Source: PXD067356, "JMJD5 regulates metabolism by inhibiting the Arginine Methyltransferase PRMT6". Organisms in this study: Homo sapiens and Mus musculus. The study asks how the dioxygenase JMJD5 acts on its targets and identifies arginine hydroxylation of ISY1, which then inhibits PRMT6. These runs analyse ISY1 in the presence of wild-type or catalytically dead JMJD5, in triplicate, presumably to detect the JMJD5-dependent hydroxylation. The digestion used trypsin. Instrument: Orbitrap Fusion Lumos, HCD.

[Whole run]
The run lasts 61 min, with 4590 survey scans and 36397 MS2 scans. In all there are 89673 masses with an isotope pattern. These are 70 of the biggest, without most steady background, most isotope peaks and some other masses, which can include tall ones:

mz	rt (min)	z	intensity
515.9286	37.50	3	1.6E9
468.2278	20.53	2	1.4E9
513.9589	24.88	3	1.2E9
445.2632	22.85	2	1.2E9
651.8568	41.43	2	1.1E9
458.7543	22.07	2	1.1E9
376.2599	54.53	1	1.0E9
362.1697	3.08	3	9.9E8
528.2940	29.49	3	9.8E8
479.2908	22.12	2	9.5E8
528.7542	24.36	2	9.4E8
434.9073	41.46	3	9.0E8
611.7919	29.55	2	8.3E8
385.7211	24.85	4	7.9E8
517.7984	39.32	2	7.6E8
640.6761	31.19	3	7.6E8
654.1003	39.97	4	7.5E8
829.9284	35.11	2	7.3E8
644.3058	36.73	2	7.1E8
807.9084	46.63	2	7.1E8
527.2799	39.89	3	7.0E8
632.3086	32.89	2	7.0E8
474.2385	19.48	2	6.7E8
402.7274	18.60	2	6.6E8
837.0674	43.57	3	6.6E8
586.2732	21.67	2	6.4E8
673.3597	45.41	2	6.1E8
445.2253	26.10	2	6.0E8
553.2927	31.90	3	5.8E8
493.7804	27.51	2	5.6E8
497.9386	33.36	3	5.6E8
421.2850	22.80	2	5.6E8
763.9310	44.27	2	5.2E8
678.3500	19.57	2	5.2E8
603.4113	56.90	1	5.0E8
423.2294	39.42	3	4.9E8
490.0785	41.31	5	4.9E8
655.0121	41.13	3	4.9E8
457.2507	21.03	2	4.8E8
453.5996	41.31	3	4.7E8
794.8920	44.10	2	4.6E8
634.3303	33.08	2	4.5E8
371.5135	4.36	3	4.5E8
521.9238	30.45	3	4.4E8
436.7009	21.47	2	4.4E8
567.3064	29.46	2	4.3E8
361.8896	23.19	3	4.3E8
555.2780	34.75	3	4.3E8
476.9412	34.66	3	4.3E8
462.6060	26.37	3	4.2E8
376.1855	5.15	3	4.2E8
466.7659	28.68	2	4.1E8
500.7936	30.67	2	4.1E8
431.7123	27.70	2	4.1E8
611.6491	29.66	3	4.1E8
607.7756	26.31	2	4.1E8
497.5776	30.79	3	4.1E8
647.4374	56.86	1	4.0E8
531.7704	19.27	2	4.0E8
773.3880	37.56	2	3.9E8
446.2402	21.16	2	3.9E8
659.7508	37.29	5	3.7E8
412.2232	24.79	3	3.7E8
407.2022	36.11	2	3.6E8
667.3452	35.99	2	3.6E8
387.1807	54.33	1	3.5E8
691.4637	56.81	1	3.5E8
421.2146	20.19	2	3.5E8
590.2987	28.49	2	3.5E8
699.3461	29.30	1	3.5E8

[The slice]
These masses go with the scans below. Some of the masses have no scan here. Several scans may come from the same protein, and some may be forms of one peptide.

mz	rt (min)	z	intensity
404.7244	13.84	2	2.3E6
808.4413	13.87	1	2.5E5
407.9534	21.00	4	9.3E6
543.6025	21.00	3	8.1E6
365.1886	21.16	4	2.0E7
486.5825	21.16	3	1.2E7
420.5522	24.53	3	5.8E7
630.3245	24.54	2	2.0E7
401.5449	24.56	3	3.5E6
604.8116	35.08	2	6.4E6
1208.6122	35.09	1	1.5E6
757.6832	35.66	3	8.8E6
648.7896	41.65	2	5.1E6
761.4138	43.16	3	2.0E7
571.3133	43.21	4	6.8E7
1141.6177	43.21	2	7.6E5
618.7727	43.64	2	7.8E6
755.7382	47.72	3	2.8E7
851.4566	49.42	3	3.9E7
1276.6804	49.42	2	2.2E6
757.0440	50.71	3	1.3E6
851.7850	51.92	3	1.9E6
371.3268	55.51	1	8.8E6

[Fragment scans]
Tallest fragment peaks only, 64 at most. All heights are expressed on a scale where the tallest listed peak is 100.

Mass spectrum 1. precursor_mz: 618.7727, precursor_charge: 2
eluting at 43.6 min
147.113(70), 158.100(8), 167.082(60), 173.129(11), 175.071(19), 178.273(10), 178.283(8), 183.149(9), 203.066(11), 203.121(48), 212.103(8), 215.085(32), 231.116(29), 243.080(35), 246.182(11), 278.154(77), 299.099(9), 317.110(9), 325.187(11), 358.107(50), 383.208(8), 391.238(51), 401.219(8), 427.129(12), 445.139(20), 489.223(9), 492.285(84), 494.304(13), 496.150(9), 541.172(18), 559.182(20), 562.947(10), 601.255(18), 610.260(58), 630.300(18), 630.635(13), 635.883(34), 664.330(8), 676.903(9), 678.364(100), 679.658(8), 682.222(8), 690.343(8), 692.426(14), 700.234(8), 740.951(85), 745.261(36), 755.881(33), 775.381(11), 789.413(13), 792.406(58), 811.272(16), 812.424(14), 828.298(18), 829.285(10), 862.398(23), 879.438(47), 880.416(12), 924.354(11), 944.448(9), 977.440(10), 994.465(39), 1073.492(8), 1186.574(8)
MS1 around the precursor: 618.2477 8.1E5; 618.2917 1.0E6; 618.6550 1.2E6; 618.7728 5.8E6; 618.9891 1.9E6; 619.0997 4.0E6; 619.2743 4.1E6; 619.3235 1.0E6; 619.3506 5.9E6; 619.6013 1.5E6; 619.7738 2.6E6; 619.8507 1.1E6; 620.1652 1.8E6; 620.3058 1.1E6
Match: [Gln->pyro-Glu]-QMDSNWTLMK 0.99
From: Xaa-Pro aminopeptidase 1 (XPNPEP1, Q9NQW7)
Fragment ions: 147.113 (y_1), 175.071 (internal DS-CO), 203.066 (internal DS), 215.085 (a_2), 243.080 (b_2), 278.154 (y_2), 299.099 (internal DSN-H2O), 317.110 (internal DSN), 358.107 (b_3), 383.208 (internal WTL-H2O), 391.238 (y_3), 401.219 (internal WTL), 427.129 (b_4-H2O), 445.139 (b_4), 489.223 (y_8-NH3^2), 492.285 (y_4), 541.172 (b_5-H2O), 559.182 (b_5), 610.260 (parent-NH3^2), 678.364 (y_5), 745.261 (b_6), 775.381 (y_6-NH3), 792.406 (y_6), 828.298 (b_7-H2O), 829.285 (b_7-NH3), 879.438 (y_7), 977.440 (y_8-NH3), 994.465 (y_8)

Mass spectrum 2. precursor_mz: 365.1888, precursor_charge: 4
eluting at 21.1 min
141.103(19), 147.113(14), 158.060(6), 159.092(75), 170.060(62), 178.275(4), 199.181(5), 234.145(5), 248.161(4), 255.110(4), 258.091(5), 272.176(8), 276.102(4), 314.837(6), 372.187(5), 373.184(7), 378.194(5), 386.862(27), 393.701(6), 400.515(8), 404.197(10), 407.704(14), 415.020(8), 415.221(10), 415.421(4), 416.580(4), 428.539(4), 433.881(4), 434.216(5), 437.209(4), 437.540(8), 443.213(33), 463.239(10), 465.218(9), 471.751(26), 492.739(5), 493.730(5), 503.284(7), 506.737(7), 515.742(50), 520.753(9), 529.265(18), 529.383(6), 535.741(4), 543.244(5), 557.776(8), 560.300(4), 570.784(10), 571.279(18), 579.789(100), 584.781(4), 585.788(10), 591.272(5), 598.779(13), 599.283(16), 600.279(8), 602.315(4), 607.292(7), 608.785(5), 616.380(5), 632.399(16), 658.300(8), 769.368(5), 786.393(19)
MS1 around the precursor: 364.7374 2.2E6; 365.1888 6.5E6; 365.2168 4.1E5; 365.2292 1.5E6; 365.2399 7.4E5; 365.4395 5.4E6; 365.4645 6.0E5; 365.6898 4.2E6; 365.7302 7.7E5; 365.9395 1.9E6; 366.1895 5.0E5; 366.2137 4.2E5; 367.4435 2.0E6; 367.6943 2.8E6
Match: IWTDRPERPC[Carbamidomethyl]K 0.99
From: Xaa-Pro aminopeptidase 1 (XPNPEP1, Q9NQW7)
Fragment ions: 147.113 (y_1), 159.092 (W immonium), 258.091 (internal PC[Carbamidomethyl]), 272.176 (a_2), 314.837 (y_7^3), 373.184 (internal TDR), 386.862 (y_9^3), 393.701 (y_6^2), 404.197 (y_3), 463.239 (y_7-NH3^2), 471.751 (y_7^2), 520.753 (y_8-NH3^2), 529.265 (y_8^2), 560.300 (y_4), 570.784 (y_9-H2O^2), 571.279 (y_9-NH3^2), 579.789 (y_9^2), 769.368 (y_6-NH3), 786.393 (y_6)

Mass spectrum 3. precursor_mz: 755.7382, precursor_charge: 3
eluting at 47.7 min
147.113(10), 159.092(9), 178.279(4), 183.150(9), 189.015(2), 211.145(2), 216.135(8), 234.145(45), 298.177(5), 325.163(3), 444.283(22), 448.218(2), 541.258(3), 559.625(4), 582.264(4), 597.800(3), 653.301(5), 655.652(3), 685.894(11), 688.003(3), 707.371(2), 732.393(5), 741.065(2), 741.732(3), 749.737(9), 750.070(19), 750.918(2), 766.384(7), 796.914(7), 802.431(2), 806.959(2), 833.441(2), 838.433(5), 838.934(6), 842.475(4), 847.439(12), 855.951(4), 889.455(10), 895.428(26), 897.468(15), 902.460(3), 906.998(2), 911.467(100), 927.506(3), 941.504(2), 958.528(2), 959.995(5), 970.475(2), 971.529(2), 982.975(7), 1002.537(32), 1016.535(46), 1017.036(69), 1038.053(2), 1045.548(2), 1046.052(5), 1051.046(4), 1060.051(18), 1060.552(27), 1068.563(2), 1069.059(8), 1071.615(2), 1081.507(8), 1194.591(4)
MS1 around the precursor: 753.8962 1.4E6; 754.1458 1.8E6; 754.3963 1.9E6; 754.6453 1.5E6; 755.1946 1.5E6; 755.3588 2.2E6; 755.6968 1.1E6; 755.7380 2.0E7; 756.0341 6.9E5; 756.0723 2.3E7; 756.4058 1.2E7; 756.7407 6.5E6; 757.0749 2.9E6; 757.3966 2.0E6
Match: [Gln->pyro-Glu]-QGRQEALEWLIRETQPISK 0.99
From: Xaa-Pro aminopeptidase 1 (XPNPEP1, Q9NQW7)
Fragment ions: 147.113 (y_1), 159.092 (W immonium), 183.150 (internal PI-CO), 211.145 (internal PI), 216.135 (y_2-H2O), 234.145 (y_2), 298.177 (internal PIS), 325.163 (b_3), 444.283 (y_4), 448.218 (b_8^2), 541.258 (b_9^2), 582.264 (b_5), 597.800 (b_10^2), 653.301 (b_6), 685.894 (y_11^2), 732.393 (b_12^2), 749.737 (parent-H2O^3), 750.070 (parent-NH3^3), 766.384 (b_7), 796.914 (b_13^2), 802.431 (y_7), 806.959 (y_13^2), 838.433 (b_14-H2O^2), 838.934 (b_14-H2O^2 M+1), 842.475 (y_14^2), 847.439 (b_14^2), 895.428 (b_8), 902.460 (b_15-H2O^2), 906.998 (y_15^2), 911.467 (b_15^2), 941.504 (y_8-NH3), 958.528 (y_8), 959.995 (b_16^2), 1016.535 (b_17^2), 1017.036 (b_17^2 M+1), 1051.046 (b_18-H2O^2), 1060.051 (b_18^2), 1060.552 (b_18^2 M+1), 1071.615 (y_9), 1081.507 (b_9), 1194.591 (b_10)

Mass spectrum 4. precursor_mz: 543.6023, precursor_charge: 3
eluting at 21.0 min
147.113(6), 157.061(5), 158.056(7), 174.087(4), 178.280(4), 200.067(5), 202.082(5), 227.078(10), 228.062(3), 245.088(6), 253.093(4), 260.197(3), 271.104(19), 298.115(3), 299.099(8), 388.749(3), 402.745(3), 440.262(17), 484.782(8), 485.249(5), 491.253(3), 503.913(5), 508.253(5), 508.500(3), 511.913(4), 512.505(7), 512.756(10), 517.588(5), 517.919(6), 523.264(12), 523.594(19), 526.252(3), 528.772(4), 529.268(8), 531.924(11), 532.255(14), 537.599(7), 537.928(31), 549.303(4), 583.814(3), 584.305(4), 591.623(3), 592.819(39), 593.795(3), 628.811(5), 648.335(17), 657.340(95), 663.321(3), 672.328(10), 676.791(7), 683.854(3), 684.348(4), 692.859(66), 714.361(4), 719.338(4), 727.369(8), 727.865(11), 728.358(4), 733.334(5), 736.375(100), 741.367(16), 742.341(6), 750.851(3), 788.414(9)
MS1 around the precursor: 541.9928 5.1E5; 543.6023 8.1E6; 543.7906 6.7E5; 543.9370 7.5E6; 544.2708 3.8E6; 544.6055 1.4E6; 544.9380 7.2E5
Match: [Carbamyl]-NSAESEGMRRAHIK 0.85; else other 0.15
From: Xaa-Pro aminopeptidase 1 (XPNPEP1, Q9NQW7)
Fragment ions: 147.113 (y_1), 158.056 (b_1), 227.078 (b_2-H2O), 228.062 (b_2-NH3), 245.088 (b_2), 260.197 (y_2), 298.115 (b_3-H2O), 299.099 (b_3-NH3), 484.782 (y_8^2), 491.253 (y_13^3), 537.599 (parent-H2O^3), 537.928 (parent-NH3^3), 549.303 (y_9^2), 583.814 (y_10-H2O^2), 584.305 (y_10-NH3^2), 592.819 (y_10^2), 648.335 (y_11-H2O^2), 657.340 (y_11^2), 676.791 (b_12-NH3^2), 683.854 (y_12-H2O^2), 684.348 (y_12-NH3^2), 692.859 (y_12^2), 727.369 (y_13-H2O^2), 727.865 (y_13-NH3^2), 733.334 (b_13-NH3^2), 736.375 (y_13^2)

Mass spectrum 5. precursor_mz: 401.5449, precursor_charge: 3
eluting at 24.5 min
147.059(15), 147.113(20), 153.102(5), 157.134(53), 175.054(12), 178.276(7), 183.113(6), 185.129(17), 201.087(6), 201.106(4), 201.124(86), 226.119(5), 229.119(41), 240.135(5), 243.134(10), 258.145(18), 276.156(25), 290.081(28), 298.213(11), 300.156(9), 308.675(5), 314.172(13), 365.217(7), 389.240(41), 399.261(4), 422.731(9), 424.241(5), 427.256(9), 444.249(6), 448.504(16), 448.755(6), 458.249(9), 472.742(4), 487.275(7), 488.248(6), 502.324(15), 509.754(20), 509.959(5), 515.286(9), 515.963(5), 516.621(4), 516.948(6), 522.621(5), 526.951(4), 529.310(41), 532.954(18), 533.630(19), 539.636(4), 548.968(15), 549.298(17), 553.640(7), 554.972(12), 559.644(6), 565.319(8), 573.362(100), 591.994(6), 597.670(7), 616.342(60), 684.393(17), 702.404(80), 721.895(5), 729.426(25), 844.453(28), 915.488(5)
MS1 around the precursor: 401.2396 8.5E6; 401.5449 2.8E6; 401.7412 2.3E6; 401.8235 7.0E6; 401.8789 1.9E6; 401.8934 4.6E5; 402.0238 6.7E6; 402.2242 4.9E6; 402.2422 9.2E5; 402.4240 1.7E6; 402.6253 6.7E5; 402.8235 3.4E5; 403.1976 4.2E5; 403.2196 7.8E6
Match: ALCADLSPREK 0.99
From: Xaa-Pro aminopeptidase 1 (XPNPEP1, Q9NQW7)
Fragment ions: 147.113 (y_1), 157.134 (a_2), 185.129 (b_2), 258.145 (y_2-H2O), 276.156 (y_2), 290.081 (internal CAD), 300.156 (internal ADL), 308.675 (y_5^2), 365.217 (y_6^2), 422.731 (y_7^2), 458.249 (y_8^2), 509.754 (y_9^2), 529.310 (y_4), 616.342 (y_5), 729.426 (y_6), 844.453 (y_7), 915.488 (y_8)

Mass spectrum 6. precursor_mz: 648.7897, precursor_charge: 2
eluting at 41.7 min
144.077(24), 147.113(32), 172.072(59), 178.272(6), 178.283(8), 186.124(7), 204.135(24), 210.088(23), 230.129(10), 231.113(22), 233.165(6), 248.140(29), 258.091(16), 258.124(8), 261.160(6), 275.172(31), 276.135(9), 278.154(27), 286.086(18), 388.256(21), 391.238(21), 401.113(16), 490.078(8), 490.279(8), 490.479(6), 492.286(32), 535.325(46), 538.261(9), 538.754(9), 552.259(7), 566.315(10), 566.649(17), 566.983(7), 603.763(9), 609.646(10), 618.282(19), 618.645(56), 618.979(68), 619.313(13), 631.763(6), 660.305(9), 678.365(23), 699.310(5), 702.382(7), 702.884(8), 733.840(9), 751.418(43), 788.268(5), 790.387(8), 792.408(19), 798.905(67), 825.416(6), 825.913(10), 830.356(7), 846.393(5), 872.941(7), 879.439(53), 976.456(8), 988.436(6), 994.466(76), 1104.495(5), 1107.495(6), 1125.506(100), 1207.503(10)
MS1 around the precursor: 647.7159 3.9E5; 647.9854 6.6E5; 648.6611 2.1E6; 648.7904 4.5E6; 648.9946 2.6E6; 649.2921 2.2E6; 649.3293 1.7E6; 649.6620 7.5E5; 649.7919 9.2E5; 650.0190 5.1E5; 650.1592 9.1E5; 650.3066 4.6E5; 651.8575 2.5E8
Relative to scan 1, the neutral mass is about 60.03 Da heavier. Recurring here: that scan's y_1, y_2, y_3, y_4, y_5, y_6, y_7 and y_8.
Match: [Carbamyl]-QMDSNWTLMK 0.55; else other 0.45
From: Xaa-Pro aminopeptidase 1 (XPNPEP1, Q9NQW7), if the peptide is right
Fragment ions: 144.077 (a_1), 147.113 (y_1), 172.072 (b_1), 278.154 (y_2), 286.086 (b_2-NH3), 391.238 (y_3), 401.113 (b_3-NH3), 492.286 (y_4), 678.365 (y_5), 788.268 (b_6-NH3), 792.408 (y_6), 879.439 (y_7), 976.456 (y_8-H2O), 994.466 (y_8), 1107.495 (y_9-H2O), 1125.506 (y_9)

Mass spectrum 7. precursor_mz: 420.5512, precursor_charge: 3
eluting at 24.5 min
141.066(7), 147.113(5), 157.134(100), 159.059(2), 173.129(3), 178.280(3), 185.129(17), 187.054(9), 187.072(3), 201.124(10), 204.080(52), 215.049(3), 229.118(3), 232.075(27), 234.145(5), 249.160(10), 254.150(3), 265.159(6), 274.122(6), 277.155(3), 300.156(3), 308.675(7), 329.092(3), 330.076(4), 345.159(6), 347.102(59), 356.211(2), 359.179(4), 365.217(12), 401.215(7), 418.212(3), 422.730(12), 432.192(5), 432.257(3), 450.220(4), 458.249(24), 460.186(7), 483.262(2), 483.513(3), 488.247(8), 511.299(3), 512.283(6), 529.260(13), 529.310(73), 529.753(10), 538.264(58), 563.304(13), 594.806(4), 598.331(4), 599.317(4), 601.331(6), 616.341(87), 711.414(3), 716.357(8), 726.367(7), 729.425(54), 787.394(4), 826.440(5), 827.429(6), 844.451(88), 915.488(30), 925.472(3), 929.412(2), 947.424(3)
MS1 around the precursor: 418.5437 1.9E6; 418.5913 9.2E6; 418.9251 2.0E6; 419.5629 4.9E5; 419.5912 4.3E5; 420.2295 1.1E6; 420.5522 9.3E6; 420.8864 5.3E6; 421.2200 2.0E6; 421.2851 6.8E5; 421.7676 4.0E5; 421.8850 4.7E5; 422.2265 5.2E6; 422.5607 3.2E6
Relative to scan 5, the neutral mass is about 57.02 Da heavier. The peaks in common include that scan's y_5, y_5^2, y_6, y_6^2, y_7, y_7^2, y_8 and y_8^2. Shifted by that mass, divided by the ion's charge: scan 5's y_9^2 to 538.264.
Match: ALC[Carbamidomethyl]ADLSPREK 0.99
From: Xaa-Pro aminopeptidase 1 (XPNPEP1, Q9NQW7)
Fragment ions: 147.113 (y_1), 157.134 (a_2), 173.129 (internal LS-CO), 185.129 (b_2), 187.072 (internal AD), 201.124 (internal LS), 204.080 (internal C[Carbamidomethyl]A-CO), 229.118 (internal DL), 232.075 (internal C[Carbamidomethyl]A), 265.159 (y_4^2), 274.122 (internal LC[Carbamidomethyl]), 300.156 (internal ADL), 308.675 (y_5^2), 345.159 (b_3), 347.102 (internal C[Carbamidomethyl]AD), 356.211 (y_6-H2O^2), 359.179 (y_9^3), 365.217 (y_6^2), 422.730 (y_7^2), 432.257 (y_3), 458.249 (y_8^2), 460.186 (internal LC[Carbamidomethyl]AD), 511.299 (y_4-H2O), 512.283 (y_4-NH3), 529.260 (y_9-H2O^2), 529.310 (y_4), 529.753 (y_9-NH3^2), 538.264 (y_9^2), 594.806 (y_10^2), 598.331 (y_5-H2O), 599.317 (y_5-NH3), 616.341 (y_5), 711.414 (y_6-H2O), 729.425 (y_6), 826.440 (y_7-H2O), 827.429 (y_7-NH3), 844.451 (y_7), 915.488 (y_8)

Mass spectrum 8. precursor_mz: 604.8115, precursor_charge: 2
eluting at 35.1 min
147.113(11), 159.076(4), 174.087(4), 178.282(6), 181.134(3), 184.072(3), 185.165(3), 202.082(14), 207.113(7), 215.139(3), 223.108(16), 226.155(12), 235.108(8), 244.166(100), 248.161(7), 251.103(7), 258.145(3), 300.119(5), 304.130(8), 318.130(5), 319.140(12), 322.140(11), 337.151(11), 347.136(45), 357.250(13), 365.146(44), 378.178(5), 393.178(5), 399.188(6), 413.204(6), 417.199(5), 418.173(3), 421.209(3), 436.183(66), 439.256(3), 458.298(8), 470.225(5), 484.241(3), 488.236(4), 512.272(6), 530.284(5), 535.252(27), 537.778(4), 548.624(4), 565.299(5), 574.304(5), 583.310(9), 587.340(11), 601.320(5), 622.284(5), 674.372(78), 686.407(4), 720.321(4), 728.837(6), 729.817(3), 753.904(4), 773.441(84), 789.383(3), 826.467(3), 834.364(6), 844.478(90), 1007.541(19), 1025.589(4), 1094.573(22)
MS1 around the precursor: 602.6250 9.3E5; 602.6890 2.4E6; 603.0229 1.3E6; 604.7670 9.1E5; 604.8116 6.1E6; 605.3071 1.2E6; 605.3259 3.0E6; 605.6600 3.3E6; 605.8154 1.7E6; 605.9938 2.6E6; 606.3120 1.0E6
Match: [Carbamyl]-ASYAVSETIPK 0.90
From: Xaa-Pro aminopeptidase 1 (XPNPEP1, Q9NQW7)
Fragment ions: 147.113 (y_1), 174.087 (a_2), 184.072 (b_2-H2O), 202.082 (b_2), 207.113 (internal YA-CO), 215.139 (internal TI), 223.108 (internal SY-CO), 226.155 (y_2-H2O), 235.108 (internal YA), 244.166 (y_2), 251.103 (internal SY), 258.145 (internal AVS), 300.119 (internal SET-H2O), 304.130 (internal SYA-H2O), 318.130 (internal SET), 322.140 (internal SYA), 337.151 (a_3), 347.136 (b_3-H2O), 357.250 (y_3), 365.146 (b_3), 417.199 (internal VSET), 418.173 (b_4-H2O), 421.209 (internal SYAV), 436.183 (b_4), 458.298 (y_4), 535.252 (b_5), 587.340 (y_5), 622.284 (b_6), 674.372 (y_6), 773.441 (y_7), 826.467 (y_8-H2O), 834.364 (b_8-H2O), 844.478 (y_8), 1007.541 (y_9), 1094.573 (y_10)

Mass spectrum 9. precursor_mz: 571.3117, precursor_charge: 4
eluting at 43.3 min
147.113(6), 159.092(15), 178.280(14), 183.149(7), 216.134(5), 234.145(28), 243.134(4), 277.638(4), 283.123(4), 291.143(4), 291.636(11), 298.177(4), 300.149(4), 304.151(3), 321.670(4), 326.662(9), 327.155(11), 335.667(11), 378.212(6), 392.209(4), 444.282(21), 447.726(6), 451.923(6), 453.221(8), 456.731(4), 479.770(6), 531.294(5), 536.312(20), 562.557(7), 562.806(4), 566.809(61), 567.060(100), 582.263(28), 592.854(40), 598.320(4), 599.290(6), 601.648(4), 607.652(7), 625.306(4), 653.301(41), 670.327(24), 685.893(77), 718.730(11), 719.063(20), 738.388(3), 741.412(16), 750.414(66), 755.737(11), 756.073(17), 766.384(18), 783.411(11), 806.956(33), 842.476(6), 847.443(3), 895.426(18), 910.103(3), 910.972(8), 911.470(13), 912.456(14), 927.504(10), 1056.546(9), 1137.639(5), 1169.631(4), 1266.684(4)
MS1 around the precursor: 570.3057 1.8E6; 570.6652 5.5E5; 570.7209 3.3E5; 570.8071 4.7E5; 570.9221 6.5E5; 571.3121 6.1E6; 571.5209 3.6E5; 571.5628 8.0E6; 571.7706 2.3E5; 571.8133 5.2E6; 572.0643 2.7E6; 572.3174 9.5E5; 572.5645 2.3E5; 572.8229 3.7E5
Relative to scan 3, this peptide measures about 17.02 Da heavier. Shared peaks include that scan's y_1, y_2, y_4, y_11^2, y_13^2 and y_14^2. Moved by the same mass, divided by the ion's charge: scan 3's b_5 to 599.290, b_6 to 670.327, b_7 to 783.411, b_8 to 912.456, b_8^2 to 456.731.
Match: QGRQEALEWLIRETQPISK 0.99
From: Xaa-Pro aminopeptidase 1 (XPNPEP1, Q9NQW7)
Fragment ions: 147.113 (y_1), 159.092 (W immonium), 216.134 (y_2-H2O), 234.145 (y_2), 243.134 (internal LE), 291.143 (b_5-H2O^2), 291.636 (b_5-NH3^2), 298.177 (internal PIS), 300.149 (b_5^2), 326.662 (b_6-H2O^2), 327.155 (b_6-NH3^2), 335.667 (b_6^2), 392.209 (b_7^2), 444.282 (y_4), 447.726 (b_8-H2O^2), 453.221 (b_4-NH3), 456.731 (b_8^2), 479.770 (y_8^2), 536.312 (y_9^2), 566.809 (parent-H2O^4), 567.060 (parent-NH3^4), 582.263 (b_5-NH3), 592.854 (y_10^2), 599.290 (b_5), 653.301 (b_6-NH3), 670.327 (b_6), 685.893 (y_11^2), 718.730 (y_18^3), 719.063 (y_18^3 M+1), 741.412 (y_12-H2O^2), 750.414 (y_12^2), 766.384 (b_7-NH3), 783.411 (b_7), 806.956 (y_13^2), 842.476 (y_14^2), 847.443 (b_14-NH3^2), 895.426 (b_8-NH3), 910.972 (b_15-H2O^2), 911.470 (b_15-NH3^2), 912.456 (b_8)

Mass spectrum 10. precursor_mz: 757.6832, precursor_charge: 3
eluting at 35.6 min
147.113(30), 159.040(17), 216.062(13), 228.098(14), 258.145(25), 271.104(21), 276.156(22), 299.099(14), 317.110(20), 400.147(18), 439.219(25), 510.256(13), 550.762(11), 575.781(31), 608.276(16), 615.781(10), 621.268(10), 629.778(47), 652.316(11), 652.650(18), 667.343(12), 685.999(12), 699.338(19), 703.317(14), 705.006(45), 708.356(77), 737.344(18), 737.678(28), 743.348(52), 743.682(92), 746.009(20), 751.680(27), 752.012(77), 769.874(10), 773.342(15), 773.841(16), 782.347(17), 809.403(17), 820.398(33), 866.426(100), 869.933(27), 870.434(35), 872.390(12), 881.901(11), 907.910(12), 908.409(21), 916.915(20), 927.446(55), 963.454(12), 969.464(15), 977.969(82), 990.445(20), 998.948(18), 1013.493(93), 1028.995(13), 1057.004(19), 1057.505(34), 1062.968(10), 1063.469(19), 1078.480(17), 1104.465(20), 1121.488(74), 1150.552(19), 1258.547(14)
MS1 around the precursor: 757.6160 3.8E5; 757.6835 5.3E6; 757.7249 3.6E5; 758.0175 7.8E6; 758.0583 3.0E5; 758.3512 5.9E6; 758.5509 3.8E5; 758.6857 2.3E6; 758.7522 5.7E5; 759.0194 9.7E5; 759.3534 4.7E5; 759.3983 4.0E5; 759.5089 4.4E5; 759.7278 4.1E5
Match: [Carbamyl]-DGTTDVTRTMHFGTPTAYEK 0.85; else other 0.15
From: Xaa-Pro aminopeptidase 1 (XPNPEP1, Q9NQW7)
Fragment ions: 147.113 (y_1), 159.040 (b_1), 216.062 (b_2), 258.145 (y_2-H2O), 276.156 (y_2), 299.099 (b_3-H2O), 317.110 (b_3), 400.147 (b_4-H2O), 439.219 (y_3), 510.256 (y_4), 575.781 (y_10^2), 621.268 (b_11-NH3^2), 629.778 (b_11^2), 652.316 (y_17^3), 652.650 (y_17^3 M+1), 685.999 (y_18^3), 703.317 (b_12^2), 705.006 (y_19^3), 708.356 (y_6), 751.680 (parent-H2O^3), 752.012 (parent-NH3^3), 769.874 (y_13^2), 773.342 (b_14-H2O^2), 773.841 (b_14-H2O^2 M+1), 782.347 (b_14^2), 809.403 (y_7), 820.398 (y_14^2), 866.426 (y_8), 869.933 (y_15^2), 870.434 (y_15^2 M+1), 907.910 (b_17-H2O^2), 908.409 (b_17-NH3^2), 916.915 (b_17^2), 927.446 (y_16^2), 969.464 (y_17-NH3^2), 977.969 (y_17^2), 990.445 (b_9), 1013.493 (y_9), 1057.004 (y_19^2), 1057.505 (y_19^2 M+1), 1062.968 (b_19^2), 1063.469 (b_19^2 M+1), 1104.465 (b_10-NH3), 1121.488 (b_10), 1150.552 (y_10), 1258.547 (b_11)

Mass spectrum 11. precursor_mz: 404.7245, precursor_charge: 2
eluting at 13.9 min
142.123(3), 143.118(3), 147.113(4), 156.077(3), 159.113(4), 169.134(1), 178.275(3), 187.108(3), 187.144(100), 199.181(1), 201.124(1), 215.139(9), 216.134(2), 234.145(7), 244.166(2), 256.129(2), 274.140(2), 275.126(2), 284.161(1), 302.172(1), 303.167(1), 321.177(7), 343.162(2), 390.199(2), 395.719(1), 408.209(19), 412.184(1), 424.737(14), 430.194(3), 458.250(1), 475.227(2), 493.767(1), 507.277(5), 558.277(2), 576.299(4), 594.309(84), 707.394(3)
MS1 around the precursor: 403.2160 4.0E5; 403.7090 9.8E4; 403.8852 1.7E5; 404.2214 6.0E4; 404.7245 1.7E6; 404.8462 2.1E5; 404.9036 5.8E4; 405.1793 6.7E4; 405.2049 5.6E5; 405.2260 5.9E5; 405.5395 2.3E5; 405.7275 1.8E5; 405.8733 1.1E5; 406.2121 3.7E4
Match: TISVSSSK 0.99
From: Formin-binding protein 4 (FNBP4, Q8N3X1)
Fragment ions: 147.113 (y_1), 159.113 (internal SV-CO), 187.108 (internal SV), 187.144 (a_2), 201.124 (internal IS), 215.139 (b_2), 216.134 (y_2-H2O), 234.145 (y_2), 256.129 (internal SVS-H2O), 274.140 (internal SVS), 284.161 (b_3-H2O), 302.172 (b_3), 303.167 (y_3-H2O), 321.177 (y_3), 390.199 (y_4-H2O), 395.719 (parent-H2O^2), 408.209 (y_4), 507.277 (y_5), 576.299 (y_6-H2O), 594.309 (y_6), 707.394 (y_7)

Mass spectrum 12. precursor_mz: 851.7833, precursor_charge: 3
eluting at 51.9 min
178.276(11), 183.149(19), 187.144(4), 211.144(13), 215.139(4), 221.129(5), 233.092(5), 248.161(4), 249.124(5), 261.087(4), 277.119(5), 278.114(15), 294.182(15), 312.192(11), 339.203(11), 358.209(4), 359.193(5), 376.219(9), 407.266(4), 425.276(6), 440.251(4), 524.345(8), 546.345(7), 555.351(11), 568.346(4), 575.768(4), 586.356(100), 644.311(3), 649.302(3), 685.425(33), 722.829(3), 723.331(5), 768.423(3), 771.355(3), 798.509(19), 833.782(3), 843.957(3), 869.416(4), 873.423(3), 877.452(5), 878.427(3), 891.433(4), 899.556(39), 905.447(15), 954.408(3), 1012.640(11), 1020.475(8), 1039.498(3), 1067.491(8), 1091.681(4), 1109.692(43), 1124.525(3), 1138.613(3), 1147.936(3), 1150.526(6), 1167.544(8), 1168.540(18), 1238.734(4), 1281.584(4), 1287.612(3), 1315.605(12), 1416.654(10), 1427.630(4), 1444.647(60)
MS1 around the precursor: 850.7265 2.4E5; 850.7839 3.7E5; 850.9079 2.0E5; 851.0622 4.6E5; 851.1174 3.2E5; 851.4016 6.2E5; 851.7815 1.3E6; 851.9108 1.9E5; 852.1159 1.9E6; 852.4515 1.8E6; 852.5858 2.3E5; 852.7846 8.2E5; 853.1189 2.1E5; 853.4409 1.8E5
Match: YNFNN[Deamidated]RGSLTFEPLTLVPIQTK 0.50; else YNFN[Deamidated]NRGSLTFEPLTLVPIQTK 0.45
The peaks do not settle the modification site.
From: Xaa-Pro aminopeptidase 1 (XPNPEP1, Q9NQW7)
Fragment ions under the best match: 183.149 (internal PL-CO), 187.144 (internal LT-CO), 211.144 (internal PL), 215.139 (internal LT), 221.129 (internal TF-CO), 248.161 (y_2), 249.124 (internal TF), 261.087 (b_2-NH3), 277.119 (internal FE), 278.114 (b_2), 294.182 (internal PLT-H2O), 312.192 (internal PLT), 339.203 (internal PIQ), 358.209 (y_3-H2O), 359.193 (y_3-NH3), 376.219 (y_3), 425.276 (internal PLTL), 440.251 (internal PIQT), 524.345 (internal PLTLV), 546.345 (y_10-H2O^2), 555.351 (y_10^2), 568.346 (y_5-H2O), 575.768 (b_10-H2O^2), 586.356 (y_5), 649.302 (b_11-H2O^2), 685.425 (y_6), 722.829 (b_12^2), 723.331 (b_12^2 M+1), 771.355 (b_13^2), 798.509 (y_7), 869.416 (b_15-H2O^2), 878.427 (b_15^2), 899.556 (y_8), 954.408 (b_8), 1012.640 (y_9), 1039.498 (a_9), 1067.491 (b_9), 1091.681 (y_10-H2O), 1109.692 (y_10), 1138.613 (y_20^2), 1150.526 (b_10-H2O), 1168.540 (b_10), 1238.734 (y_11), 1287.612 (a_11), 1315.605 (b_11), 1416.654 (a_12), 1427.630 (b_12-NH3), 1444.647 (b_12)

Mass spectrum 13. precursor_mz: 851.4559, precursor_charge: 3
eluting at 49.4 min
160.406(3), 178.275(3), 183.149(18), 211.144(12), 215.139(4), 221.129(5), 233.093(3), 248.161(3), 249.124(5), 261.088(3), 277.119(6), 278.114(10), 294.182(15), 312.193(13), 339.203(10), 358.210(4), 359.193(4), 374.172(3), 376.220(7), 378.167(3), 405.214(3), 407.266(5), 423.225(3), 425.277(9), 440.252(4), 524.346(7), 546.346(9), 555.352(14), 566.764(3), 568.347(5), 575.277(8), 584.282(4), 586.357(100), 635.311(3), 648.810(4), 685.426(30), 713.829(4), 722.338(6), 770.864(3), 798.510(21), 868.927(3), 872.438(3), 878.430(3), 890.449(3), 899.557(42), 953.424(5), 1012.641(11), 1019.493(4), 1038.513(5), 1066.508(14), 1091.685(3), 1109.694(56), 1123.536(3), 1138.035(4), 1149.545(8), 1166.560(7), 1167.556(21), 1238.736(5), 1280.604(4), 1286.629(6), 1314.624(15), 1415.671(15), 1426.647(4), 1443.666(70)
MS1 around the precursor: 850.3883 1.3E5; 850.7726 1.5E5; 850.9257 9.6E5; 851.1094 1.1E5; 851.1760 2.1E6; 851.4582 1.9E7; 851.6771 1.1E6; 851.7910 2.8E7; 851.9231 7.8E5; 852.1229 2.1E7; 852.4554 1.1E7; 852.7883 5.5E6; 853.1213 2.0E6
Match: YNFNNRGSLTFEPLTLVPIQTK 0.99
From: Xaa-Pro aminopeptidase 1 (XPNPEP1, Q9NQW7)
Fragment ions: 183.149 (internal PL-CO), 211.144 (internal PL), 215.139 (internal LT), 221.129 (internal TF-CO), 248.161 (y_2), 249.124 (internal TF), 261.088 (b_2-NH3), 277.119 (internal FE), 278.114 (b_2), 294.182 (internal PLT-H2O), 312.193 (internal PLT), 339.203 (internal PIQ), 358.210 (y_3-H2O), 359.193 (y_3-NH3), 374.172 (internal FEP), 376.220 (y_3), 378.167 (internal TFE), 425.277 (internal PLTL), 440.252 (internal PIQT), 524.346 (internal PLTLV), 546.346 (y_10-H2O^2), 555.352 (y_10^2), 568.347 (y_5-H2O), 575.277 (b_10-H2O^2), 584.282 (b_10^2), 586.357 (y_5), 648.810 (b_11-H2O^2), 685.426 (y_6), 713.829 (b_12-NH3^2), 722.338 (b_12^2), 770.864 (b_13^2), 798.510 (y_7), 868.927 (b_15-H2O^2), 899.557 (y_8), 953.424 (b_8), 1012.641 (y_9), 1038.513 (a_9), 1066.508 (b_9), 1091.685 (y_10-H2O), 1109.694 (y_10), 1149.545 (b_10-H2O), 1167.556 (b_10), 1238.736 (y_11), 1286.629 (a_11), 1314.624 (b_11), 1415.671 (a_12), 1426.647 (b_12-NH3), 1443.666 (b_12)

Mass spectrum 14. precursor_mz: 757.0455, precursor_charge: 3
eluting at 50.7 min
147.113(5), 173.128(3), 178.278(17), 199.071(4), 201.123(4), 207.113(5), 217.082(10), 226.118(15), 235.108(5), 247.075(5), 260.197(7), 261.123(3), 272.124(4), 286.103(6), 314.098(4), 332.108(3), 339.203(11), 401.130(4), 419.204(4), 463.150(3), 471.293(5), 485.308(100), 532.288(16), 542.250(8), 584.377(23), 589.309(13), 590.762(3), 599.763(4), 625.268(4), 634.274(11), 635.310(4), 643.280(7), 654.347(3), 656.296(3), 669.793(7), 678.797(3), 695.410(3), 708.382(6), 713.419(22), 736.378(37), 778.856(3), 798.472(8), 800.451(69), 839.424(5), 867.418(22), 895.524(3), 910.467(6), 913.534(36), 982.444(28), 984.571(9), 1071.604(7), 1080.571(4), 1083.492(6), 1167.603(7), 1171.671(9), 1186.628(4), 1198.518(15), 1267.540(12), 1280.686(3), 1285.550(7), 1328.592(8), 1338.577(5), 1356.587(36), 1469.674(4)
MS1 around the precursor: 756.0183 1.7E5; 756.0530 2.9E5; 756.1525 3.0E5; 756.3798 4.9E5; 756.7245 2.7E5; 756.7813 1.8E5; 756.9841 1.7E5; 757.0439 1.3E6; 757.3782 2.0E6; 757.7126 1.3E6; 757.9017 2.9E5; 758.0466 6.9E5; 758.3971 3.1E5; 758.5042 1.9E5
Match: RDFLGFMDTDSALSEVPQLK 0.99
From: MAX gene-associated protein (MGA, Q8IWI9)
Fragment ions: 147.113 (y_1), 173.128 (internal LS-CO), 199.071 (internal DT-H2O), 201.123 (internal LS), 217.082 (internal DT), 226.118 (internal PQ), 247.075 (internal MD), 260.197 (y_2), 314.098 (internal DTD-H2O), 332.108 (internal DTD), 339.203 (internal PQL), 419.204 (b_3), 463.150 (internal MDTD), 485.308 (y_4), 532.288 (b_4), 542.250 (b_9^2), 584.377 (y_5), 589.309 (b_5), 590.762 (b_10-H2O^2), 599.763 (b_10^2), 634.274 (b_11-H2O^2), 643.280 (b_11^2), 669.793 (b_12-H2O^2), 678.797 (b_12^2), 695.410 (y_6-H2O), 708.382 (a_6), 713.419 (y_6), 736.378 (b_6), 778.856 (b_14^2), 800.451 (y_7), 839.424 (a_7), 867.418 (b_7), 895.524 (y_8-H2O), 913.534 (y_8), 982.444 (b_8), 984.571 (y_9), 1071.604 (y_10), 1083.492 (b_9), 1186.628 (y_11), 1198.518 (b_10), 1267.540 (b_11-H2O), 1285.550 (b_11), 1328.592 (a_12), 1338.577 (b_12-H2O), 1356.587 (b_12), 1469.674 (b_13)

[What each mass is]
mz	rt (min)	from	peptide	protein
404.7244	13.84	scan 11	TISVSSSK	FNBP4
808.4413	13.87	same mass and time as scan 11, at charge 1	TISVSSSK	FNBP4
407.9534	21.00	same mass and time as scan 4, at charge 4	[Carbamyl]-NSAESEGMRRAHIK	XPNPEP1
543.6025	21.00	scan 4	[Carbamyl]-NSAESEGMRRAHIK	XPNPEP1
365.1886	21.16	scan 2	IWTDRPERPC[Carbamidomethyl]K	XPNPEP1
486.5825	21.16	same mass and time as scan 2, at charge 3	IWTDRPERPC[Carbamidomethyl]K	XPNPEP1
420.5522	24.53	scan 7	ALC[Carbamidomethyl]ADLSPREK	XPNPEP1
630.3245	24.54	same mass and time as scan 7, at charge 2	ALC[Carbamidomethyl]ADLSPREK	XPNPEP1
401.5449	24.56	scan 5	ALCADLSPREK	XPNPEP1
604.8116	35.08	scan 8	[Carbamyl]-ASYAVSETIPK	XPNPEP1
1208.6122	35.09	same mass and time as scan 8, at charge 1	[Carbamyl]-ASYAVSETIPK	XPNPEP1
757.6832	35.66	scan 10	[Carbamyl]-DGTTDVTRTMHFGTPTAYEK	XPNPEP1
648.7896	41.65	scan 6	[Carbamyl]-QMDSNWTLMK (uncertain)	XPNPEP1, if the peptide is right
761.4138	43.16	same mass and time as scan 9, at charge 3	QGRQEALEWLIRETQPISK	XPNPEP1
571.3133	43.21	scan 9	QGRQEALEWLIRETQPISK	XPNPEP1
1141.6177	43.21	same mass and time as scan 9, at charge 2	QGRQEALEWLIRETQPISK	XPNPEP1
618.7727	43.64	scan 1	[Gln->pyro-Glu]-QMDSNWTLMK	XPNPEP1
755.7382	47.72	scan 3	[Gln->pyro-Glu]-QGRQEALEWLIRETQPISK	XPNPEP1
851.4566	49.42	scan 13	YNFNNRGSLTFEPLTLVPIQTK	XPNPEP1
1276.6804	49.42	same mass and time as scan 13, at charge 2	YNFNNRGSLTFEPLTLVPIQTK	XPNPEP1
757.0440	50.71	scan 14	RDFLGFMDTDSALSEVPQLK	MGA
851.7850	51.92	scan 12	YNFNN[Deamidated]RGSLTFEPLTLVPIQTK (site uncertain)	XPNPEP1
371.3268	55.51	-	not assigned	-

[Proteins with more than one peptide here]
- Scans 1, 2, 3, 4, 5, 7, 8, 9, 10, 12 and 13: 8 peptides of Xaa-Pro aminopeptidase 1 (XPNPEP1, Q9NQW7). These scans cover residues 85-94, 154-164, 277-287, 294-304, 323-336, 422-441, 549-570 and 603-621 of its 623 residues. Scan 6 may belong here too.